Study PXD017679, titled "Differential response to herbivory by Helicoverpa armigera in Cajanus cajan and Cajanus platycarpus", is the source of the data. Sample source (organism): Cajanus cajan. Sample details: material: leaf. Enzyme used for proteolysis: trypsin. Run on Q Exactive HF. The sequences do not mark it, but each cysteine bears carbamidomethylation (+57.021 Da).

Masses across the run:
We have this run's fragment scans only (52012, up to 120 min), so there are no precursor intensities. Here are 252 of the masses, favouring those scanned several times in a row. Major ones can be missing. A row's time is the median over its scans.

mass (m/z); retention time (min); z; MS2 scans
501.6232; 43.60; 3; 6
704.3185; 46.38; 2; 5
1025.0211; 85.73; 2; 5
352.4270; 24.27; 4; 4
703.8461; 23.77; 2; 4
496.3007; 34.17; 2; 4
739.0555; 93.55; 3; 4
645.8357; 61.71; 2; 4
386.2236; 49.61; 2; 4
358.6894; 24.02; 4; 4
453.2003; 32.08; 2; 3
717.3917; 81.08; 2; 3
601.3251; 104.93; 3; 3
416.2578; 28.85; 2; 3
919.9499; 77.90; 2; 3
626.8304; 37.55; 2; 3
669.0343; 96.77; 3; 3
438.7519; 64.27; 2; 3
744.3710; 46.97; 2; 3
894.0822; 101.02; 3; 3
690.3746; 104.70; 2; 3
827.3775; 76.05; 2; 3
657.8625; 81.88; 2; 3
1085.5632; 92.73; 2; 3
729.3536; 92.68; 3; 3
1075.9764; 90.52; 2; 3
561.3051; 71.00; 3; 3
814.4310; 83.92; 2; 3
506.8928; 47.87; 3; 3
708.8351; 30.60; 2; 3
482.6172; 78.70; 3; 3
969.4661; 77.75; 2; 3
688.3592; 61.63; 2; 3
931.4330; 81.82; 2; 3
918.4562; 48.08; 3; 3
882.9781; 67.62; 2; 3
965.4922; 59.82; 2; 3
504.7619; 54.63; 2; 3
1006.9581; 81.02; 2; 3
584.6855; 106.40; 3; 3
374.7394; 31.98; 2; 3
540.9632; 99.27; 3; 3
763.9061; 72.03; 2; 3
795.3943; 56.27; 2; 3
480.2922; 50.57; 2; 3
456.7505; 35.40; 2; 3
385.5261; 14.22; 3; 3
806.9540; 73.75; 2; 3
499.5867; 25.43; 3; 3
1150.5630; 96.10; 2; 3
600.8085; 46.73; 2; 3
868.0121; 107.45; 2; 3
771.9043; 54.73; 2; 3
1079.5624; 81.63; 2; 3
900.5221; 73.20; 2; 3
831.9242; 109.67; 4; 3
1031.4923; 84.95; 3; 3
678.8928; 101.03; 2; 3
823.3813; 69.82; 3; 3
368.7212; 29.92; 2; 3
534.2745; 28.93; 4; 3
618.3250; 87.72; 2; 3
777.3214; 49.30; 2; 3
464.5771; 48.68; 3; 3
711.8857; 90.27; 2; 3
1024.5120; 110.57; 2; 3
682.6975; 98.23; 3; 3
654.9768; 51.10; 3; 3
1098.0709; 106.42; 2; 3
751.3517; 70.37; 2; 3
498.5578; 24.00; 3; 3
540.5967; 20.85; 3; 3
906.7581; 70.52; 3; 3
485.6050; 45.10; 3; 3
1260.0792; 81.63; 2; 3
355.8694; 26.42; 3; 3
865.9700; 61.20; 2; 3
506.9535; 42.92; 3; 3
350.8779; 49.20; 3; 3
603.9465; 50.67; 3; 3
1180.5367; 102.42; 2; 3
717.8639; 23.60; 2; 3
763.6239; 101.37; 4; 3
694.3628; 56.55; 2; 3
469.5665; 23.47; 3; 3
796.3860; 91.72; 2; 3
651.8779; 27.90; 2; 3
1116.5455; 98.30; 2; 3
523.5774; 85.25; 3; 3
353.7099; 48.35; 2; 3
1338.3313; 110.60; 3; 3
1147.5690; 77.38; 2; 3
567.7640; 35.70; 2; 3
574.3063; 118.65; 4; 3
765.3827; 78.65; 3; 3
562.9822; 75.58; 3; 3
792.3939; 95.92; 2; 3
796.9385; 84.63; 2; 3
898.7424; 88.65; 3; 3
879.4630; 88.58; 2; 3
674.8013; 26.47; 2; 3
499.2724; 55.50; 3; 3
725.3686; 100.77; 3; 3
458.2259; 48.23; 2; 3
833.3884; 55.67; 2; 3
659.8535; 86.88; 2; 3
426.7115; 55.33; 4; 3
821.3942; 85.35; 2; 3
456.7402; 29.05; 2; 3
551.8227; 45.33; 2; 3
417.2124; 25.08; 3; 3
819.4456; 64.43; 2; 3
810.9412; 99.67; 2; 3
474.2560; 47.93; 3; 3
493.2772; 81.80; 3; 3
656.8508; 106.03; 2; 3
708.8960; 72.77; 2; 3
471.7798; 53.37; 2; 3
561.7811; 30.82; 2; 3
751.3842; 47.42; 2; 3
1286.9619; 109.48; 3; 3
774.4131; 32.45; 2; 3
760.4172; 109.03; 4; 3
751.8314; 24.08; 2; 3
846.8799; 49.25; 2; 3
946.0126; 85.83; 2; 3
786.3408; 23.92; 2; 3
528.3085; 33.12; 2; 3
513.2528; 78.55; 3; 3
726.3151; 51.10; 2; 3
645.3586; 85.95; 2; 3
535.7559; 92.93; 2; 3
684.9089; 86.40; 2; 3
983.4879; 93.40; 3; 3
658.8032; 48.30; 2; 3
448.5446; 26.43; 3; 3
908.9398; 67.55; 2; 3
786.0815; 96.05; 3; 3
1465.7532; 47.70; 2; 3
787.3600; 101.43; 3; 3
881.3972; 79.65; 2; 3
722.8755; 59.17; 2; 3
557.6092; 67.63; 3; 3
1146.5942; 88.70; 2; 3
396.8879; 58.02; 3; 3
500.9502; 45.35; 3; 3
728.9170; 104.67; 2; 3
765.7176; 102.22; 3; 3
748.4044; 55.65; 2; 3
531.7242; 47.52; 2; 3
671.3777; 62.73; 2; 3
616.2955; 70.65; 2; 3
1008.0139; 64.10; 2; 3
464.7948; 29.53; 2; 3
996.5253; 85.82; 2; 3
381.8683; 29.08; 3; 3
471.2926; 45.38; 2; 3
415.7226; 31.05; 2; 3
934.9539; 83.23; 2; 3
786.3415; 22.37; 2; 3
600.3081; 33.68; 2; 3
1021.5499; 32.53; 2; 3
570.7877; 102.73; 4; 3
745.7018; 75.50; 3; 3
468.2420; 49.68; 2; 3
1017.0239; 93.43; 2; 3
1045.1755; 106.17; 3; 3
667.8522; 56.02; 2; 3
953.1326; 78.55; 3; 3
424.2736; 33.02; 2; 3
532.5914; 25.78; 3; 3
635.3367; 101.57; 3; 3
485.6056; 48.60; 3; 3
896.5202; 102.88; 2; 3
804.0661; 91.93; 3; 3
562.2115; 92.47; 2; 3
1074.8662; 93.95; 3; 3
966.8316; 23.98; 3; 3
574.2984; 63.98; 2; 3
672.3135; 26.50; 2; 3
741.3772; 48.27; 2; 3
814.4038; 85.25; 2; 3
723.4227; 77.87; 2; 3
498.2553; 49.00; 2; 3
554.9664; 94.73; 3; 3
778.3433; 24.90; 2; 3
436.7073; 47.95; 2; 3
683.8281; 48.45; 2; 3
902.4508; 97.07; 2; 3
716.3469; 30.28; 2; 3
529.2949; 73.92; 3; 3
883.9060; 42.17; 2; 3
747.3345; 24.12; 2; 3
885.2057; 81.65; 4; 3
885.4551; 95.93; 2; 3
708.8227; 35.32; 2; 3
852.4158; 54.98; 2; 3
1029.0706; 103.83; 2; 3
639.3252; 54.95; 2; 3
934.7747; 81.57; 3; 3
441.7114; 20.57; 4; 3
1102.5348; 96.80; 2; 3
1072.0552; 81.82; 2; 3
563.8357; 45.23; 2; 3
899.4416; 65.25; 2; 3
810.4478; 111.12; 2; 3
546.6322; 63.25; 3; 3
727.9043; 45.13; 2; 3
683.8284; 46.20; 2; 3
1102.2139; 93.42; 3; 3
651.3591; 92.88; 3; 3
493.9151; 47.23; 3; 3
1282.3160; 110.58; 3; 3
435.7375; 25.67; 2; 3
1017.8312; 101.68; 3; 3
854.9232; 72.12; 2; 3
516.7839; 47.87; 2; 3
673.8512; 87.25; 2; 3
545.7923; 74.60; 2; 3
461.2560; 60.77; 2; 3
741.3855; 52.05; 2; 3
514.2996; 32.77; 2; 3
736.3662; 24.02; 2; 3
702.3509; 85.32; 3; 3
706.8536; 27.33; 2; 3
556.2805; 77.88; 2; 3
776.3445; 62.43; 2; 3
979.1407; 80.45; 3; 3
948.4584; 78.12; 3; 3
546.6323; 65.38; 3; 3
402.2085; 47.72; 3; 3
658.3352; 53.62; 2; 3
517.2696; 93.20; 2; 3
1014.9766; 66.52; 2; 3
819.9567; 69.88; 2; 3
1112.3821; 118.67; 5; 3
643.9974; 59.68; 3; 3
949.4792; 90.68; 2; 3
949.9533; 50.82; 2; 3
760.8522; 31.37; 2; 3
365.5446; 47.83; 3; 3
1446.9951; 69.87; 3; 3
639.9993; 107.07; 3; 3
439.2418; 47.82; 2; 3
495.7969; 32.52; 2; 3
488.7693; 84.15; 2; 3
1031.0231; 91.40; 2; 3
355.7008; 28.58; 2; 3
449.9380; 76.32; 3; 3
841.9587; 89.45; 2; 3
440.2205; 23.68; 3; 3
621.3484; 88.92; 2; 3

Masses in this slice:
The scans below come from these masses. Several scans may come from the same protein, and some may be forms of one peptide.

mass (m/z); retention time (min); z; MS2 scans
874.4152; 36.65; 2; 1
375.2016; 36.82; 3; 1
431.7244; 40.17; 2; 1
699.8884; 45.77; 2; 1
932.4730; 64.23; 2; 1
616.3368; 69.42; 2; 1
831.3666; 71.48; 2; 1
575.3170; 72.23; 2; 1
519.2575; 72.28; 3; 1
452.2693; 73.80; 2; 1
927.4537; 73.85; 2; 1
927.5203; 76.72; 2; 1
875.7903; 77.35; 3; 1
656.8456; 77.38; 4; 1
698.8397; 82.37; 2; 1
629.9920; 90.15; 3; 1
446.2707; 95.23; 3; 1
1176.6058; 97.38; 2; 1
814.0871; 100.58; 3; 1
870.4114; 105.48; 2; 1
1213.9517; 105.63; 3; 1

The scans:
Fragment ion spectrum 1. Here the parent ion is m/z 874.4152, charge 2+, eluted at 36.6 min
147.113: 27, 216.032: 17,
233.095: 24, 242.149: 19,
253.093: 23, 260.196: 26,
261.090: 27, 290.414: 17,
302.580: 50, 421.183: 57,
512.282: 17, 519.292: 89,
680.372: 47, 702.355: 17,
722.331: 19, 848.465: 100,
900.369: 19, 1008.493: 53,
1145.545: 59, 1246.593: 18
Labelled peaks: 147.113: y1+ +K, 260.196: y2+ +I, 512.282: y4+ +HD, 680.372: y6+ +PA, 848.465: y8+ +PA, 1008.493: y9+ +C, 1145.545: y10+ +H, 1246.593: y11+ +T, 261.090: b2+ +EM, 900.369: b7+, 722.331: b6-H2O+, 233.095: a2+, 242.149: int(IQ), 253.093: int(HD), 421.183: int(PAHD)
Top candidate: EMIQTHCPAPAHDIK - secure
From: NADH-cytochrome b5 reductase (KK1_018575, A0A151TAA8)

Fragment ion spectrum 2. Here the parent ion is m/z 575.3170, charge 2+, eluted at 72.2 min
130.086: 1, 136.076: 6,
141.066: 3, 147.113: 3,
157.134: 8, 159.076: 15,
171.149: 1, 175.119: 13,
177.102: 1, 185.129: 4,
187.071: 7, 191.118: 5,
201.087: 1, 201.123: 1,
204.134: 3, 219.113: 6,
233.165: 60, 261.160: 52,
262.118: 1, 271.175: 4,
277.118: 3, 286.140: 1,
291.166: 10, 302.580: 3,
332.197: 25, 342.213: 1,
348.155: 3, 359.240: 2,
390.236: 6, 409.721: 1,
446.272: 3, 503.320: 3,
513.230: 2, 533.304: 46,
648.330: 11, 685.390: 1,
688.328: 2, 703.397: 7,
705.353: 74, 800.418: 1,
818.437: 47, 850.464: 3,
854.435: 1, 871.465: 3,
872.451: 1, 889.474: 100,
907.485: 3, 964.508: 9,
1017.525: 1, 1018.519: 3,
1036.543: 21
Labelled peaks: 175.119: y1+ +R, 359.240: y3+ +AL, 446.272: y4+ +S, 533.304: y5+ +S, 648.330: y6+ +D, 705.353: y7+ +G, 818.437: y8+ +L, 409.721: y8++, 889.474: y9+ +A, 1036.543: y10+ +F, 261.160: b2+ +IF, 332.197: b3+ +A, 271.175: y2-NH3+, 342.213: y3-NH3+, 688.328: y7-NH3+, 800.418: y8-H2O+, 871.465: y9-H2O+, 872.451: y9-NH3+, 233.165: a2+, 141.066: int(SA-H2O), 157.134: int(AL-CO), 159.076: int(SA), 185.129: int(AL), 191.118: int(FA-CO), 219.113: int(FA), 286.140: int(LGD)
Top candidate: IFALGDSSALR - secure
From: demethylphylloquinone reductase (KK1_040351, A0A151R7B7)
Probable co-eluting peptide: DAGGFEALVSGK, charge 2, m/z 575.79; its peaks: 147.113: y1+, 187.071: b2+, 204.134: y2+, 291.166: y3+, 390.236: y4+, 503.320: y5+, 703.397: y7+, 850.464: y8+, 907.485: y9+, 964.508: y10+

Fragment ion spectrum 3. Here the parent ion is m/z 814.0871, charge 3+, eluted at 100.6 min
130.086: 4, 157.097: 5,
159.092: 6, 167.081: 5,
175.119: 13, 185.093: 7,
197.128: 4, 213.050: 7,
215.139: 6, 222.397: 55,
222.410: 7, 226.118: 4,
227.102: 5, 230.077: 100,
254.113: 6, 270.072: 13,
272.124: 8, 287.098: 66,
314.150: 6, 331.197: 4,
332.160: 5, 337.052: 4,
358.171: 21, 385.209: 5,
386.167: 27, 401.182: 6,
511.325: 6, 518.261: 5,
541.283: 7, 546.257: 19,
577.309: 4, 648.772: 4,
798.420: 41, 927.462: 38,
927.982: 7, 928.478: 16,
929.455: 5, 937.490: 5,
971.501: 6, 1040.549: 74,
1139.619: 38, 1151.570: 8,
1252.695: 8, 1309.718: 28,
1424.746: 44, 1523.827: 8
Labelled peaks: 175.119: y1+ +R, 541.283: y5+, 798.420: y8+ +GSI, 927.462: y9+ +E, 1040.549: y10+ +L, 1139.619: y11+ +V, 1252.695: y12+ +L, 1309.718: y13+ +G, 1424.746: y14+ +D, 1523.827: y15+ +V, 927.982: y18++ +PSF, 971.501: y19++ +S, 230.077: b2+ +ND, 287.098: b3+ +G, 386.167: b4+ +V, 213.050: b2-NH3+, 270.072: b3-NH3+, 358.171: a4+, 157.097: int(GV), 167.081: int(SP-H2O), 185.093: int(SP), 272.124: int(DGV), 314.150: int(PSF-H2O), 332.160: int(PSF), 385.209: int(DGVI), 546.257: int(PSFVD)
Top candidate: NDGVISPSFVDGLVLEGSIGHTAR - secure
From: demethylphylloquinone reductase (KK1_040351, A0A151R7B7)

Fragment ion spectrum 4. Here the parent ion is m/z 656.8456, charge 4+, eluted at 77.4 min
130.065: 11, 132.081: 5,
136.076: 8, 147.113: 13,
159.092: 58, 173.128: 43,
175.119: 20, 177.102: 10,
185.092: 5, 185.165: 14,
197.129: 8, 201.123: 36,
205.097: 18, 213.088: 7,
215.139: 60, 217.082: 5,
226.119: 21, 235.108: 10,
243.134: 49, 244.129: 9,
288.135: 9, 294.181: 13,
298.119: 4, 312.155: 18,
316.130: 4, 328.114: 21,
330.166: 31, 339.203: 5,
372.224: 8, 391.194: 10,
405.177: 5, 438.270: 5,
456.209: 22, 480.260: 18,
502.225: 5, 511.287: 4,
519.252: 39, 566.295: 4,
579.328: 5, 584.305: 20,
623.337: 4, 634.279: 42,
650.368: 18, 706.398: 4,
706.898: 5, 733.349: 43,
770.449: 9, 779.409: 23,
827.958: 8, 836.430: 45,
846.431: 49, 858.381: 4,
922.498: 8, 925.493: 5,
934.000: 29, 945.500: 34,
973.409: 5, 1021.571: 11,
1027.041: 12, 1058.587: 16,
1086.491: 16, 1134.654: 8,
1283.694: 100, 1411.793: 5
Labelled peaks: 175.119: y1+ +R, 391.194: y3+ +SE, 519.252: y4+ +Q, 634.279: y5+ +D, 733.349: y6+ +V, 846.431: y7+ +L, 945.500: y8+ +V, 1058.587: y9+ +I, 1283.694: y11+ +PQ, 1411.793: y12+ +K, 706.398: y12++, 770.449: y13++ +K, 827.958: y14++ +D, 934.000: y16++ +PD, 1027.041: y17++ +W, 243.134: b2+ +LE, 330.166: b3+ +S, 502.225: y4-NH3+, 925.493: y16-NH3++, 312.155: b3-H2O+, 215.139: a2+, 173.128: int(SL-CO), 185.092: int(PD-CO), 201.123: int(SL), 213.088: int(PD), 217.082: int(ES), 226.119: int(PQ), 244.129: int(DK), 288.135: int(EW-CO), 298.119: int(EW-H2O), 316.130: int(EW), 328.114: int(PDD), 339.203: int(PQI), 372.224: int(DKK), 438.270: int(PQIV), 456.209: int(PDDK), 584.305: int(PDDKK), 159.092: immonium W, 706.898: y12++ 13C
Top candidate: LESLEWPDDKKPQIVLVDQSER - secure
From: demethylphylloquinone reductase (KK1_040351, A0A151R7B7)

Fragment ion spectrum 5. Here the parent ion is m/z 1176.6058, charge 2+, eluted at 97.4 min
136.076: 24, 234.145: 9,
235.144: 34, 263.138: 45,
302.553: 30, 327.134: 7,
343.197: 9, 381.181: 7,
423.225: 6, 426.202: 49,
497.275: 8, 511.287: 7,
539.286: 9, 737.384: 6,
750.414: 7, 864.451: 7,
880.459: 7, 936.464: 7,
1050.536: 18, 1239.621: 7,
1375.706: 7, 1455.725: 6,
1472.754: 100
Labelled peaks: 234.145: y2+ +SK, 750.414: y8+, 864.451: y9+ +N, 1050.536: y10+ +W, 1375.706: y13+ +PEV, 1472.754: y14+ +P, 263.138: b2+ +VY, 426.202: b3+ +Y, 880.459: b7+, 1455.725: y14-NH3+, 235.144: a2+, 327.134: int(YY), 423.225: int(PPEV), 539.286: int(YYVL), 136.076: immonium Y
Top candidate: VYYVLNQPPEVWNGGVGFVSK - probable
From: NADH-cytochrome b5 reductase (KK1_018575, A0A151TAA8)

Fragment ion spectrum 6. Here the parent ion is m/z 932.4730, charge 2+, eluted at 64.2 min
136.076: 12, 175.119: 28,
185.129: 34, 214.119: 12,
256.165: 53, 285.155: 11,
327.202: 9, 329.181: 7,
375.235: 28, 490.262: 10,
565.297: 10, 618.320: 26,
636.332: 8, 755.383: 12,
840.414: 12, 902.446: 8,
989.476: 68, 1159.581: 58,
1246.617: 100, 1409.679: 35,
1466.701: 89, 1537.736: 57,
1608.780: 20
Labelled peaks: no ion series assigned
Top candidate: unassigned

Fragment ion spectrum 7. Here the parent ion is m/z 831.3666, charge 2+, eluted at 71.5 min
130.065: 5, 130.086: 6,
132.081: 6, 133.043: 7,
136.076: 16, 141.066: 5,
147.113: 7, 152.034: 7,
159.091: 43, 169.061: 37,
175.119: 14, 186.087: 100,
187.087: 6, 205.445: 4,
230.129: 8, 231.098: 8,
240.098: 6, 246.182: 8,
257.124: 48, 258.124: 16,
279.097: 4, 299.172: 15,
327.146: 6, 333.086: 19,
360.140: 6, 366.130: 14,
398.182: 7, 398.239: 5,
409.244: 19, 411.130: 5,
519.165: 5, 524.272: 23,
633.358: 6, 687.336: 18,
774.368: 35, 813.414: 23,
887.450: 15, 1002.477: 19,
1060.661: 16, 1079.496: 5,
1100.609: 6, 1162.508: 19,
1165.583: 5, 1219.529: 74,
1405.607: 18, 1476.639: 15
Labelled peaks: 147.113: y1+ +K, 246.182: y2+ +V, 409.244: y3+ +Y, 524.272: y4+ +D, 687.336: y5+ +Y, 774.368: y6+ +S, 887.450: y7+ +L, 1002.477: y8+ +D, 1162.508: y9+ +C, 1219.529: y10+ +G, 1405.607: y11+ +W, 1476.639: y12+ +A, 186.087: b2+ +GQ, 257.124: b3+ +A, 130.086: y1-NH3+, 169.061: b2-NH3+, 240.098: b3-NH3+, 230.129: int(AW-CO), 258.124: int(AW), 279.097: int(YD), 333.086: int(GCD), 366.130: int(SYD), 519.165: int(WGCD), 133.043: immonium C(cam), 136.076: immonium Y, 159.091: immonium W
Top candidate: GQAWGCDLSYDYVK - secure
From: Arginine biosynthesis bifunctional protein ArgJ, chloroplastic (KK1_006779, A0A151U4A6)

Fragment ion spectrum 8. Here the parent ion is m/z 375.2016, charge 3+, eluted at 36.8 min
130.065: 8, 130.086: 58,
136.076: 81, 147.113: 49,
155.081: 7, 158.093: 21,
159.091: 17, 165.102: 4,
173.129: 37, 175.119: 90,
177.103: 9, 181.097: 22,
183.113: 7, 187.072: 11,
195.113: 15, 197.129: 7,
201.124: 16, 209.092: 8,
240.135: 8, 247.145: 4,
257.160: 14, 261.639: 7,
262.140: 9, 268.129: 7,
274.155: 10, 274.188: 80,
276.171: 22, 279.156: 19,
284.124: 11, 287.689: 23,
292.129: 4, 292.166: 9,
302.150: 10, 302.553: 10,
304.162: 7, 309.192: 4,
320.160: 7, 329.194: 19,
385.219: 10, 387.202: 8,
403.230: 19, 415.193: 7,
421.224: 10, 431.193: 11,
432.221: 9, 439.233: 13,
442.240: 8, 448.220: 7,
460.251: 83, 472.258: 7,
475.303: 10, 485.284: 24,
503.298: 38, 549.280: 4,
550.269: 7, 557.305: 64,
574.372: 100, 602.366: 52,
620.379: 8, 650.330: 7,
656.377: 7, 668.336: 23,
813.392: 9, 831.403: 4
Labelled peaks: 175.119: y1+ +R, 274.188: y2+ +V, 403.230: y3+ +E, 460.251: y4+ +G, 557.305: y5+ +P, 279.156: y5++, 276.171: b2+ +FK, 439.233: b3+ +Y, 158.093: y1-NH3+, 257.160: y2-NH3+, 385.219: y3-H2O+, 442.240: y4-H2O+, 668.336: y6-NH3+, 831.403: y7-NH3+, 421.224: b3-H2O+, 549.280: b4-H2O+, 550.269: b4-NH3+, 155.081: int(PG), 187.072: int(GE), 284.124: int(PGE), 292.129: int(YQ), 292.166: int(KY), 136.076: immonium Y
Top candidate: FKYQPGEVR - secure
From: NADH-cytochrome b5 reductase (KK1_018575, A0A151TAA8)

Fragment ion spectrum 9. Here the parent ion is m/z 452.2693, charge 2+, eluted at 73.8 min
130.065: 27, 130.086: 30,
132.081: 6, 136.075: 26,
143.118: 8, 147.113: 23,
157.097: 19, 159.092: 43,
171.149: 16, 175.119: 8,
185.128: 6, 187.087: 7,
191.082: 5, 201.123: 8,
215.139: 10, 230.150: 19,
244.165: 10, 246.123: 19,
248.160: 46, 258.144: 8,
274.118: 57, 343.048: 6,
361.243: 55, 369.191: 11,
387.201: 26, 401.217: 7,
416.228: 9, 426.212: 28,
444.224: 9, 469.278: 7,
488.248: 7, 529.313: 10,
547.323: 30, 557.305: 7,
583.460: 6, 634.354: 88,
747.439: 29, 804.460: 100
Labelled peaks: 147.113: y1+ +K, 248.160: y2+ +T, 361.243: y3+ +L, 547.323: y4+ +W, 634.354: y5+ +S, 747.439: y6+ +I, 804.460: y7+ +G, 157.097: b2+ +VG, 130.086: y1-NH3+, 230.150: y2-H2O+, 529.313: y4-H2O+, 201.123: int(IS), 215.139: int(LT), 246.123: int(SW-CO), 258.144: int(GIS), 274.118: int(SW), 369.191: int(ISW-H2O), 387.201: int(ISW), 401.217: int(WLT), 444.224: int(GISW), 488.248: int(SWLT), 159.092: immonium W
Top candidate: VGISWLTK - secure
From: demethylphylloquinone reductase (KK1_040351, A0A151R7B7)

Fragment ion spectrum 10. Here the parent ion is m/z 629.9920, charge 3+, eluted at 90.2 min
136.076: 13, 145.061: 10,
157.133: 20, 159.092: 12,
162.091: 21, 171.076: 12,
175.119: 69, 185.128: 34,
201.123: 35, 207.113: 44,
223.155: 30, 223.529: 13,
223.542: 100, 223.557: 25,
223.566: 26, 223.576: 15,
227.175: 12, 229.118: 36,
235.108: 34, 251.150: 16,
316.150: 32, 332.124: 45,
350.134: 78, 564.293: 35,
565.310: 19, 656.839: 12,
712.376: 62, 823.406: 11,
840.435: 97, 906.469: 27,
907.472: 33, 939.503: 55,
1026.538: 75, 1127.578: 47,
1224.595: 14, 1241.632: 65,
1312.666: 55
Labelled peaks: 175.119: y1+ +R, 565.310: y4+ +FKD, 712.376: y5+ +F, 840.435: y6+ +Q, 939.503: y7+ +V, 1026.538: y8+ +S, 1127.578: y9+ +T, 564.293: y9++, 1241.632: y10+ +N, 1312.666: y11+ +A, 656.839: y11++, 235.108: b2+ +FS, 350.134: b3+ +D, 823.406: y6-NH3+, 1224.595: y10-NH3+, 332.124: b3-H2O+, 207.113: a2+, 157.133: int(LA-CO), 185.128: int(LA), 201.123: int(DL-CO), 227.175: int(LL), 229.118: int(DL), 316.150: int(SDL)
Top candidate: FSDLLANTSVQFFKDR - secure
From: demethylphylloquinone reductase (KK1_040351, A0A151R7B7)

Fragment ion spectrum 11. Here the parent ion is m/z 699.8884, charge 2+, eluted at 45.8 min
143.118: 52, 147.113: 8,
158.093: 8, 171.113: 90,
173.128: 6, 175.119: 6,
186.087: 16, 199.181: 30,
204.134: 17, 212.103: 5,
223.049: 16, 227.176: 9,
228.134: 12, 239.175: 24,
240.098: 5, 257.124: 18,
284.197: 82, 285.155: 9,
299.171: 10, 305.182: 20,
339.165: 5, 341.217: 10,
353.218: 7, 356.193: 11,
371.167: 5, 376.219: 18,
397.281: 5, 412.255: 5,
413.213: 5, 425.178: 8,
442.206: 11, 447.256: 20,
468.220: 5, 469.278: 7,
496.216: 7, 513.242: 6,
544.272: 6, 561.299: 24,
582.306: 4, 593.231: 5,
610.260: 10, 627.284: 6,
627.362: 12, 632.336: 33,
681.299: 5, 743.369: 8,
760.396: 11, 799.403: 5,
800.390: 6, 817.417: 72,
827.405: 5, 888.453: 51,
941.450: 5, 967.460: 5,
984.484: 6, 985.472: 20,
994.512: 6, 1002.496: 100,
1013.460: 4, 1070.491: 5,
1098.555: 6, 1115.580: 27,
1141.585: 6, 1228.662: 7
Labelled peaks: 147.113: y1+ +K, 204.134: y2+ +G, 305.182: y3+ +T, 376.219: y4+ +A, 447.256: y5+ +A, 561.299: y6+ +N, 632.336: y7+ +A, 760.396: y8+ +Q, 817.417: y9+ +G, 888.453: y10+ +A, 1002.496: y11+ +N, 1115.580: y12+ +I, 1228.662: y13+ +L, 171.113: b2+ +AV, 284.197: b3+ +L, 397.281: b4+ +I, 544.272: y6-NH3+, 743.369: y8-NH3+, 799.403: y9-H2O+, 800.390: y9-NH3+, 984.484: y11-H2O+, 985.472: y11-NH3+, 1098.555: y12-NH3+, 143.118: a2+, 158.093: int(NA-CO), 186.087: int(NA), 199.181: int(LI-CO), 227.176: int(LI), 228.134: int(IN), 257.124: int(AGQ), 299.171: int(INA), 341.217: int(LIN), 356.193: int(INAG), 371.167: int(NAGQ), 412.255: int(LINA)
Top candidate: AVLINAGQANAATGK - secure
From: Arginine biosynthesis bifunctional protein ArgJ, chloroplastic (KK1_006779, A0A151U4A6)

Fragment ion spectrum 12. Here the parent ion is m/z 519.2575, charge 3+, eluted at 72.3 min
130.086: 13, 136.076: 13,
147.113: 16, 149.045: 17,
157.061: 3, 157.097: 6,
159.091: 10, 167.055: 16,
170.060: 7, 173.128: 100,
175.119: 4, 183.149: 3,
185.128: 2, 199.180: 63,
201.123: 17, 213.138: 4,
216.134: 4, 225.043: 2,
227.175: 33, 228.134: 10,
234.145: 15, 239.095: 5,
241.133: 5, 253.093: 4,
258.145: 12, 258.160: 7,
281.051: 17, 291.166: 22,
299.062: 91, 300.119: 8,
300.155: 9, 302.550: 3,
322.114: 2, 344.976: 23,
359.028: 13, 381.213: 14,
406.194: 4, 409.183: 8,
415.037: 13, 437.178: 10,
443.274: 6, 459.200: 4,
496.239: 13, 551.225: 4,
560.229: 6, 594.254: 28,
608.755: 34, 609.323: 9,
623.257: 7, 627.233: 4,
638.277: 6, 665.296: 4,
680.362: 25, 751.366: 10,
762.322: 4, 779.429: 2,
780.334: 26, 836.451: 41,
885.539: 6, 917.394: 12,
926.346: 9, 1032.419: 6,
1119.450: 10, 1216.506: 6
Labelled peaks: 147.113: y1+ +K, 234.145: y2+ +S, 291.166: y3+ +G, 406.194: y4+ +N[+0.9840], 594.254: y6+ +GM, 780.334: y7+ +W, 917.394: y8+ +H, 459.200: y8++, 1032.419: y9+ +D, 1119.450: y10+ +S, 560.229: y10++, 1216.506: y11+ +P, 608.755: y11++, 665.296: y12++ +L, 227.175: b2+ +LL, 130.086: y1-NH3+, 216.134: y2-H2O+, 762.322: y7-H2O+, 551.225: y10-H2O++, 199.180: a2+, 300.119: int(PSD), 437.178: int(PSDH), 623.257: int(PSDHW), 159.091: immonium W
Top candidate: LLLPSDHWGMN[+0.9840]GSK - secure
From: demethylphylloquinone reductase (KK1_040351, A0A151R7B7)

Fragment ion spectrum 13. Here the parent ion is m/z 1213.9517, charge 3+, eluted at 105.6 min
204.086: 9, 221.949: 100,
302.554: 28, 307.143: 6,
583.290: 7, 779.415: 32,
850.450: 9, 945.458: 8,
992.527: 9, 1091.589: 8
Labelled peaks: 307.143: y2+ +CK, 583.290: y4+ +LY, 779.415: y6+ +PV, 850.450: y7+ +A, 992.527: y9+ +AA, 1091.589: y10+ +V
Top candidate: GEKPDLALVTCDVDAVSAGSFTTNVVAAAPVLYCK at M+1 - uncertain
From: Arginine biosynthesis bifunctional protein ArgJ, chloroplastic (KK1_006779, A0A151U4A6), if the peptide is right

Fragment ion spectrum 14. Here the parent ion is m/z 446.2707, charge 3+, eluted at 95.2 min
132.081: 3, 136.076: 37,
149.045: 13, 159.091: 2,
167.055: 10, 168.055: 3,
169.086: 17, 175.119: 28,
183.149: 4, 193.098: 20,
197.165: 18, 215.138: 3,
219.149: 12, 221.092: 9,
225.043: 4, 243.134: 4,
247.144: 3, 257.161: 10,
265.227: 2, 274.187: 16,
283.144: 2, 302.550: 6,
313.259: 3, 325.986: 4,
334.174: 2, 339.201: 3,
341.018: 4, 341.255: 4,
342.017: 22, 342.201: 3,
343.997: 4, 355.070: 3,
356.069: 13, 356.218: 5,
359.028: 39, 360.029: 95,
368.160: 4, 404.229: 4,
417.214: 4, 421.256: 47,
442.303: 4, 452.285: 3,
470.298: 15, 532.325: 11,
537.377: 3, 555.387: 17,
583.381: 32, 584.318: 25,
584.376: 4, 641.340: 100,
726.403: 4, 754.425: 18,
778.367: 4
Labelled peaks: 175.119: y1+ +R, 274.187: y2+ +V, 421.256: y3+ +F, 584.318: y4+ +Y, 641.340: y5+ +G, 754.425: y6+ +L, 470.298: b4+, 583.381: b5+ +L, 257.161: y2-NH3+, 404.229: y3-NH3+, 339.201: b3-H2O+, 452.285: b4-H2O+, 442.303: a4+, 555.387: a5+, 193.098: int(GY-CO), 215.138: int(EL-CO), 219.149: int(FV-CO), 221.092: int(GY), 243.134: int(EL), 247.144: int(FV), 334.174: int(LGY), 342.201: int(VEL), 356.218: int(ELL), 368.160: int(GYF), 136.076: immonium Y
Top candidate: KVELLLGYFVR - secure
From: demethylphylloquinone reductase (KK1_040351, A0A151R7B7)

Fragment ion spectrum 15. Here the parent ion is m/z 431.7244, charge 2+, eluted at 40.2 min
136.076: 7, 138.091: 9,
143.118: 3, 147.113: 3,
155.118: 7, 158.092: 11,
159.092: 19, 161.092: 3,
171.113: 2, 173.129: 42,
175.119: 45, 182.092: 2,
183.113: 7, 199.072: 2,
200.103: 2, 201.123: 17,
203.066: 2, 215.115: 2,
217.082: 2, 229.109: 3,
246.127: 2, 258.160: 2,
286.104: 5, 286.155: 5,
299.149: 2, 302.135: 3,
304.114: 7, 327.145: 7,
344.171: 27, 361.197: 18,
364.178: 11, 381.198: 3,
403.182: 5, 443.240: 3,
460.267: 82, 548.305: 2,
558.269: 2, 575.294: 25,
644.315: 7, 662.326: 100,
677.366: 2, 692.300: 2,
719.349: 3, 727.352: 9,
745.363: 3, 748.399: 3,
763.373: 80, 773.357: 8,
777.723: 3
Labelled peaks: 175.119: y1+ +R, 361.197: y2+ +W, 460.267: y3+ +V, 575.294: y4+ +D, 662.326: y5+ +S, 763.373: y6+ +T, 201.123: b2+ +VT, 403.182: b4+ +SD, 158.092: y1-NH3+, 344.171: y2-NH3+, 443.240: y3-NH3+, 558.269: y4-NH3+, 644.315: y5-H2O+, 745.363: y6-H2O+, 183.113: b2-H2O+, 173.129: a2+, 203.066: int(SD), 258.160: int(VW-CO), 286.104: int(TSD-H2O), 286.155: int(VW), 302.135: int(SDV), 304.114: int(TSD), 159.092: immonium W
Top candidate: VTSDVWR - secure
From: Arginine biosynthesis bifunctional protein ArgJ, chloroplastic (KK1_006779, A0A151U4A6)

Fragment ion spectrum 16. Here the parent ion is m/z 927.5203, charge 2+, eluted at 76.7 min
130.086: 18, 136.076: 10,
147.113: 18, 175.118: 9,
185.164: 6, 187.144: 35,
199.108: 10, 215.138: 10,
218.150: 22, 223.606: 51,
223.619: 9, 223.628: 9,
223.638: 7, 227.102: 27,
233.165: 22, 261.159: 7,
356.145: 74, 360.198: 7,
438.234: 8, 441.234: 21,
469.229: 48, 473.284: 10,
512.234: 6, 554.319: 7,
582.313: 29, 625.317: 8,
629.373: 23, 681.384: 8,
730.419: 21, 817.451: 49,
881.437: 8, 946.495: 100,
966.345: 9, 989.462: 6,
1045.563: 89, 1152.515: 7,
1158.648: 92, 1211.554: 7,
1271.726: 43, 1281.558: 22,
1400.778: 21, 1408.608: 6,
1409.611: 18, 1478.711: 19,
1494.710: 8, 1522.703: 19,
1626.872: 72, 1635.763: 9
Labelled peaks: 175.118: y1+ +R, 360.198: y3+ +GQ, 473.284: y4+ +I, 629.373: y6+ +GV, 730.419: y7+ +T, 817.451: y8+ +S, 946.495: y9+ +E, 1045.563: y10+ +V, 1158.648: y11+ +L, 1271.726: y12+ +I, 1400.778: y13+ +E, 1626.872: y15+ +PE, 199.108: int(PE-CO), 227.102: int(PE), 356.145: int(PEE), 469.229: int(PEEI), 582.313: int(PEEIL), 681.384: int(PEEILV)
Top candidate: VKPEEILVESTGVIGQR - secure
From: Arginine biosynthesis bifunctional protein ArgJ, chloroplastic (KK1_006779, A0A151U4A6)

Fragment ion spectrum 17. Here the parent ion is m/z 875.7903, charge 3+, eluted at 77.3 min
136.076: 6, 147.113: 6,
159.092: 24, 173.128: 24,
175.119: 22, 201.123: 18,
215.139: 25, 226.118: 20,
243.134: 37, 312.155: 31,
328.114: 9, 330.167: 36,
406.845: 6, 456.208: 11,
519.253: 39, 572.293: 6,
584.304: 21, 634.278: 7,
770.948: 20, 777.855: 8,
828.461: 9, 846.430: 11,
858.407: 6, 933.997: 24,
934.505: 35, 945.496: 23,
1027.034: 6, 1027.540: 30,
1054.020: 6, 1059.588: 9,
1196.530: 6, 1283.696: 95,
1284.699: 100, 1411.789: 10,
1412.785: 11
Labelled peaks: 175.119: y1+ +R, 519.253: y4+ +QSE, 634.278: y5+ +D, 846.430: y7+ +LV, 945.496: y8+ +V, 1283.696: y11+ +PQI, 1411.789: y12+ +K, 933.997: y16++, 1027.034: y17++ +W, 243.134: b2+ +LE, 330.167: b3+ +S, 572.293: b5+ +LE, 312.155: b3-H2O+, 215.139: a2+, 173.128: int(SL-CO), 201.123: int(SL), 226.118: int(PQ), 328.114: int(PDD), 456.208: int(PDDK), 584.304: int(PDDKK), 159.092: immonium W, 934.505: y16++ 13C, 1027.540: y17++ 13C, 1284.699: y11+ 13C, 1412.785: y12+ 13C
Top candidate: LESLEWPDDKKPQIVLVDQSER at M+1 - secure
From: demethylphylloquinone reductase (KK1_040351, A0A151R7B7)

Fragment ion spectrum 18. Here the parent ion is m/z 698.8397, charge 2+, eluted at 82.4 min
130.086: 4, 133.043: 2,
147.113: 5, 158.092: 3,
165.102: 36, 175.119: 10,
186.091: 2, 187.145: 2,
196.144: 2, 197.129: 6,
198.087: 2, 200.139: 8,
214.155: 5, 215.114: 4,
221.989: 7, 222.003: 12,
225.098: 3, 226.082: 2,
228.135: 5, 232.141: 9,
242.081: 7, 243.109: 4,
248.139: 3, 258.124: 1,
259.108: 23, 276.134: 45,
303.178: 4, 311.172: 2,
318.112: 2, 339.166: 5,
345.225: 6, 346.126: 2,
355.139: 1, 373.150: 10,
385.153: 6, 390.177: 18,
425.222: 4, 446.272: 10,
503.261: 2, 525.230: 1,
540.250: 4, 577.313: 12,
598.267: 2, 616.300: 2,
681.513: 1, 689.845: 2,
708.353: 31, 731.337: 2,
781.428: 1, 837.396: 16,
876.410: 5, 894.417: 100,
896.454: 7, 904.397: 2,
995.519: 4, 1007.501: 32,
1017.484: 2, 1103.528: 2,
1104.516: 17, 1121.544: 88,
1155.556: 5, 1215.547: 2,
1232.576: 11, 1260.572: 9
Labelled peaks: 175.119: y1+ +R, 232.141: y2+ +G, 345.225: y3+ +L, 446.272: y4+ +T, 577.313: y5+ +M, 708.353: y6+ +M, 837.396: y7+ +E, 894.417: y8+ +G, 1007.501: y9+ +L, 1121.544: y10+ +N, 276.134: b2+ +FQ, 390.177: b3+ +N, 503.261: b4+ +L, 158.092: y1-NH3+, 215.114: y2-NH3+, 876.410: y8-H2O+, 1103.528: y10-H2O+, 1104.516: y10-NH3+, 1232.576: y11-NH3+, 616.300: y11-H2O++, 258.124: b2-H2O+, 259.108: b2-NH3+, 373.150: b3-NH3+, 248.139: a2+, 200.139: int(NL-CO), 228.135: int(NL), 243.109: int(QN), 318.112: int(GEM)
Top candidate: FQNLGEMMTLGR - secure
From: demethylphylloquinone reductase (KK1_040351, A0A151R7B7)

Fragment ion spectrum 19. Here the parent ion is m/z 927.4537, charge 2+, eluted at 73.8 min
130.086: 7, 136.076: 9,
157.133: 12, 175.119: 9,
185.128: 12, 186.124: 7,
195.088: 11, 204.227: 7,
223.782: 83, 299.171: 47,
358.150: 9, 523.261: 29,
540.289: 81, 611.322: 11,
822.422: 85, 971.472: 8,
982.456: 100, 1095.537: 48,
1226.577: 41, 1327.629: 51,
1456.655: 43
Labelled peaks: 175.119: y1+ +R, 540.289: y5+, 611.322: y6+ +A, 822.422: y8+ +PN, 982.456: y9+ +C, 1095.537: y10+ +I, 1226.577: y11+ +M, 1327.629: y12+ +T, 1456.655: y13+ +E, 185.128: b2+ +AI, 299.171: b3+ +N, 523.261: y5-NH3+, 157.133: a2+
Top candidate: AINVETMICPNAPPGNR - secure
From: demethylphylloquinone reductase (KK1_040351, A0A151R7B7)

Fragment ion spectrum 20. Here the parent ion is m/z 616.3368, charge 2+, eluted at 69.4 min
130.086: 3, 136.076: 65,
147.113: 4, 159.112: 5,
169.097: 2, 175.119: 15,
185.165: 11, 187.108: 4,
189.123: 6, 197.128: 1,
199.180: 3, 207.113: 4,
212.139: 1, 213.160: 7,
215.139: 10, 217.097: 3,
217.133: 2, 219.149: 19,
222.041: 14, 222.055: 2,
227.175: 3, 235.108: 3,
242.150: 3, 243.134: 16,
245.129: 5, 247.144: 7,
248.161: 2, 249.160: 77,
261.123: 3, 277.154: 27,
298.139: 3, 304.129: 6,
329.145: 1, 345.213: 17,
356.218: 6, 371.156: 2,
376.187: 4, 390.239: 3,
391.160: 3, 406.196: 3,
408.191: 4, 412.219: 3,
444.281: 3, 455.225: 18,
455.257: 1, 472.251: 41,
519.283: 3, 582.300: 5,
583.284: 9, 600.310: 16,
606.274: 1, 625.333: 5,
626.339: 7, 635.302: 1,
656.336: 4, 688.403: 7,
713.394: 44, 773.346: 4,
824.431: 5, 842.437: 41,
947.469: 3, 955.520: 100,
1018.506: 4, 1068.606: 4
Labelled peaks: 175.119: y1+ +R, 472.251: y4+ +PAE, 600.310: y5+ +Q, 713.394: y6+ +L, 842.437: y7+ +E, 955.520: y8+ +L, 1068.606: y9+ +I, 277.154: b2+ +YI, 390.239: b3+ +L, 519.283: b4+ +E, 455.225: y4-NH3+, 582.300: y5-H2O+, 583.284: y5-NH3+, 824.431: y7-H2O+, 249.160: a2+, 169.097: int(PA), 199.180: int(IL-CO), 215.139: int(LE-CO), 227.175: int(IL), 242.150: int(LQ), 243.134: int(LE), 298.139: int(PAE), 356.218: int(ILE), 136.076: immonium Y
Top candidate: YILELQPAER - secure
From: demethylphylloquinone reductase (KK1_040351, A0A151R7B7)

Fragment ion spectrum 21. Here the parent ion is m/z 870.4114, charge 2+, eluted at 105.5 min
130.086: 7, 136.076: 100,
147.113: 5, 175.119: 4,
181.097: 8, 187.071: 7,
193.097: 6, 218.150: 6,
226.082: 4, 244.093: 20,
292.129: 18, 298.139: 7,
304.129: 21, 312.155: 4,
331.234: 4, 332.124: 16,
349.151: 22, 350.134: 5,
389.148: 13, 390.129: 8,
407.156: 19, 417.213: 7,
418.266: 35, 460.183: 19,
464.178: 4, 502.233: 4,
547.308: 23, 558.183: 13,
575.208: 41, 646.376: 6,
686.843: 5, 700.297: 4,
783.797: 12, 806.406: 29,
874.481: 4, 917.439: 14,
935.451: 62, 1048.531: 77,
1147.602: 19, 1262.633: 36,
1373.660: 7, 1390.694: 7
Labelled peaks: 147.113: y1+ +K, 218.150: y2+ +A, 331.234: y3+ +L, 418.266: y4+ +S, 547.308: y5+ +E, 646.376: y6+ +V, 806.406: y7+ +C, 935.451: y8+ +E, 1048.531: y9+ +I, 1147.602: y10+ +V, 1262.633: y11+ +D, 1390.694: y12+ +Q, 187.071: b2+ +EG, 350.134: b3+ +Y, 130.086: y1-NH3+, 917.439: y8-H2O+, 1373.660: y12-NH3+, 686.843: y12-H2O++, 332.124: b3-H2O+, 460.183: b4-H2O+, 575.208: b5-H2O+, 244.093: int(QD), 292.129: int(YQ), 349.151: int(GYQ), 389.148: int(ECV), 407.156: int(YQD), 464.178: int(GYQD), 502.233: int(VIEC), 136.076: immonium Y
Top candidate: EGYQDVIECVESLAK - secure
From: Arginine biosynthesis bifunctional protein ArgJ, chloroplastic (KK1_006779, A0A151U4A6)

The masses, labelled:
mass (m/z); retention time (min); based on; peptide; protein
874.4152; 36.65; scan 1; EMIQTHCPAPAHDIK; NADH-cytochrome b5 reductase (A0A151TAA8)
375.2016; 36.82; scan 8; FKYQPGEVR; NADH-cytochrome b5 reductase (A0A151TAA8)
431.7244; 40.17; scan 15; VTSDVWR; Arginine biosynthesis bifunctional protein ArgJ, chloroplastic (A0A151U4A6)
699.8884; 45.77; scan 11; AVLINAGQANAATGK; Arginine biosynthesis bifunctional protein ArgJ, chloroplastic (A0A151U4A6)
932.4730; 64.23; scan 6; not assigned; -
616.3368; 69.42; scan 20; YILELQPAER; demethylphylloquinone reductase (A0A151R7B7)
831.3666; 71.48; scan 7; GQAWGCDLSYDYVK; Arginine biosynthesis bifunctional protein ArgJ, chloroplastic (A0A151U4A6)
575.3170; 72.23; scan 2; IFALGDSSALR; demethylphylloquinone reductase (A0A151R7B7)
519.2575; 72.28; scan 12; LLLPSDHWGMN[+0.9840]GSK; demethylphylloquinone reductase (A0A151R7B7)
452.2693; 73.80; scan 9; VGISWLTK; demethylphylloquinone reductase (A0A151R7B7)
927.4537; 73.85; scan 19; AINVETMICPNAPPGNR; demethylphylloquinone reductase (A0A151R7B7)
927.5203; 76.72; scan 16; VKPEEILVESTGVIGQR; Arginine biosynthesis bifunctional protein ArgJ, chloroplastic (A0A151U4A6)
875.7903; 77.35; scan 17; LESLEWPDDKKPQIVLVDQSER at M+1; demethylphylloquinone reductase (A0A151R7B7)
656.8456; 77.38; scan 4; LESLEWPDDKKPQIVLVDQSER; demethylphylloquinone reductase (A0A151R7B7)
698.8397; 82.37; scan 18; FQNLGEMMTLGR; demethylphylloquinone reductase (A0A151R7B7)
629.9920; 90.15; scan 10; FSDLLANTSVQFFKDR; demethylphylloquinone reductase (A0A151R7B7)
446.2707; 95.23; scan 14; KVELLLGYFVR; demethylphylloquinone reductase (A0A151R7B7)
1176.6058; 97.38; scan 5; VYYVLNQPPEVWNGGVGFVSK; NADH-cytochrome b5 reductase (A0A151TAA8)
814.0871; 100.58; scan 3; NDGVISPSFVDGLVLEGSIGHTAR; demethylphylloquinone reductase (A0A151R7B7)
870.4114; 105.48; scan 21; EGYQDVIECVESLAK; Arginine biosynthesis bifunctional protein ArgJ, chloroplastic (A0A151U4A6)
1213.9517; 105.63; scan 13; GEKPDLALVTCDVDAVSAGSFTTNVVAAAPVLYCK at M+1 (uncertain); Arginine biosynthesis bifunctional protein ArgJ, chloroplastic (A0A151U4A6), if the peptide is right

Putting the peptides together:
- Scans 1, 5 and 8: 3 peptides of NADH-cytochrome b5 reductase (KK1_018575, A0A151TAA8). These scans cover residues 143-151 and 213-248 of its 278 residues.
- Scans 2, 3, 4, 9, 10, 12, 14, 17, 18, 19 and 20: 10 peptides of demethylphylloquinone reductase (KK1_040351, A0A151R7B7). These scans cover residues 103-124, 148-163, 166-179, 279-295, 306-316, 347-356, 412-422, 461-496 and 513-520 of its 540 residues.
- Scans 7, 11, 15, 16 and 21: 5 peptides of Arginine biosynthesis bifunctional protein ArgJ, chloroplastic (KK1_006779, A0A151U4A6). These scans cover residues 106-135, 139-155, 236-242 and 422-435 of its 442 residues. Scan 13 may belong here too.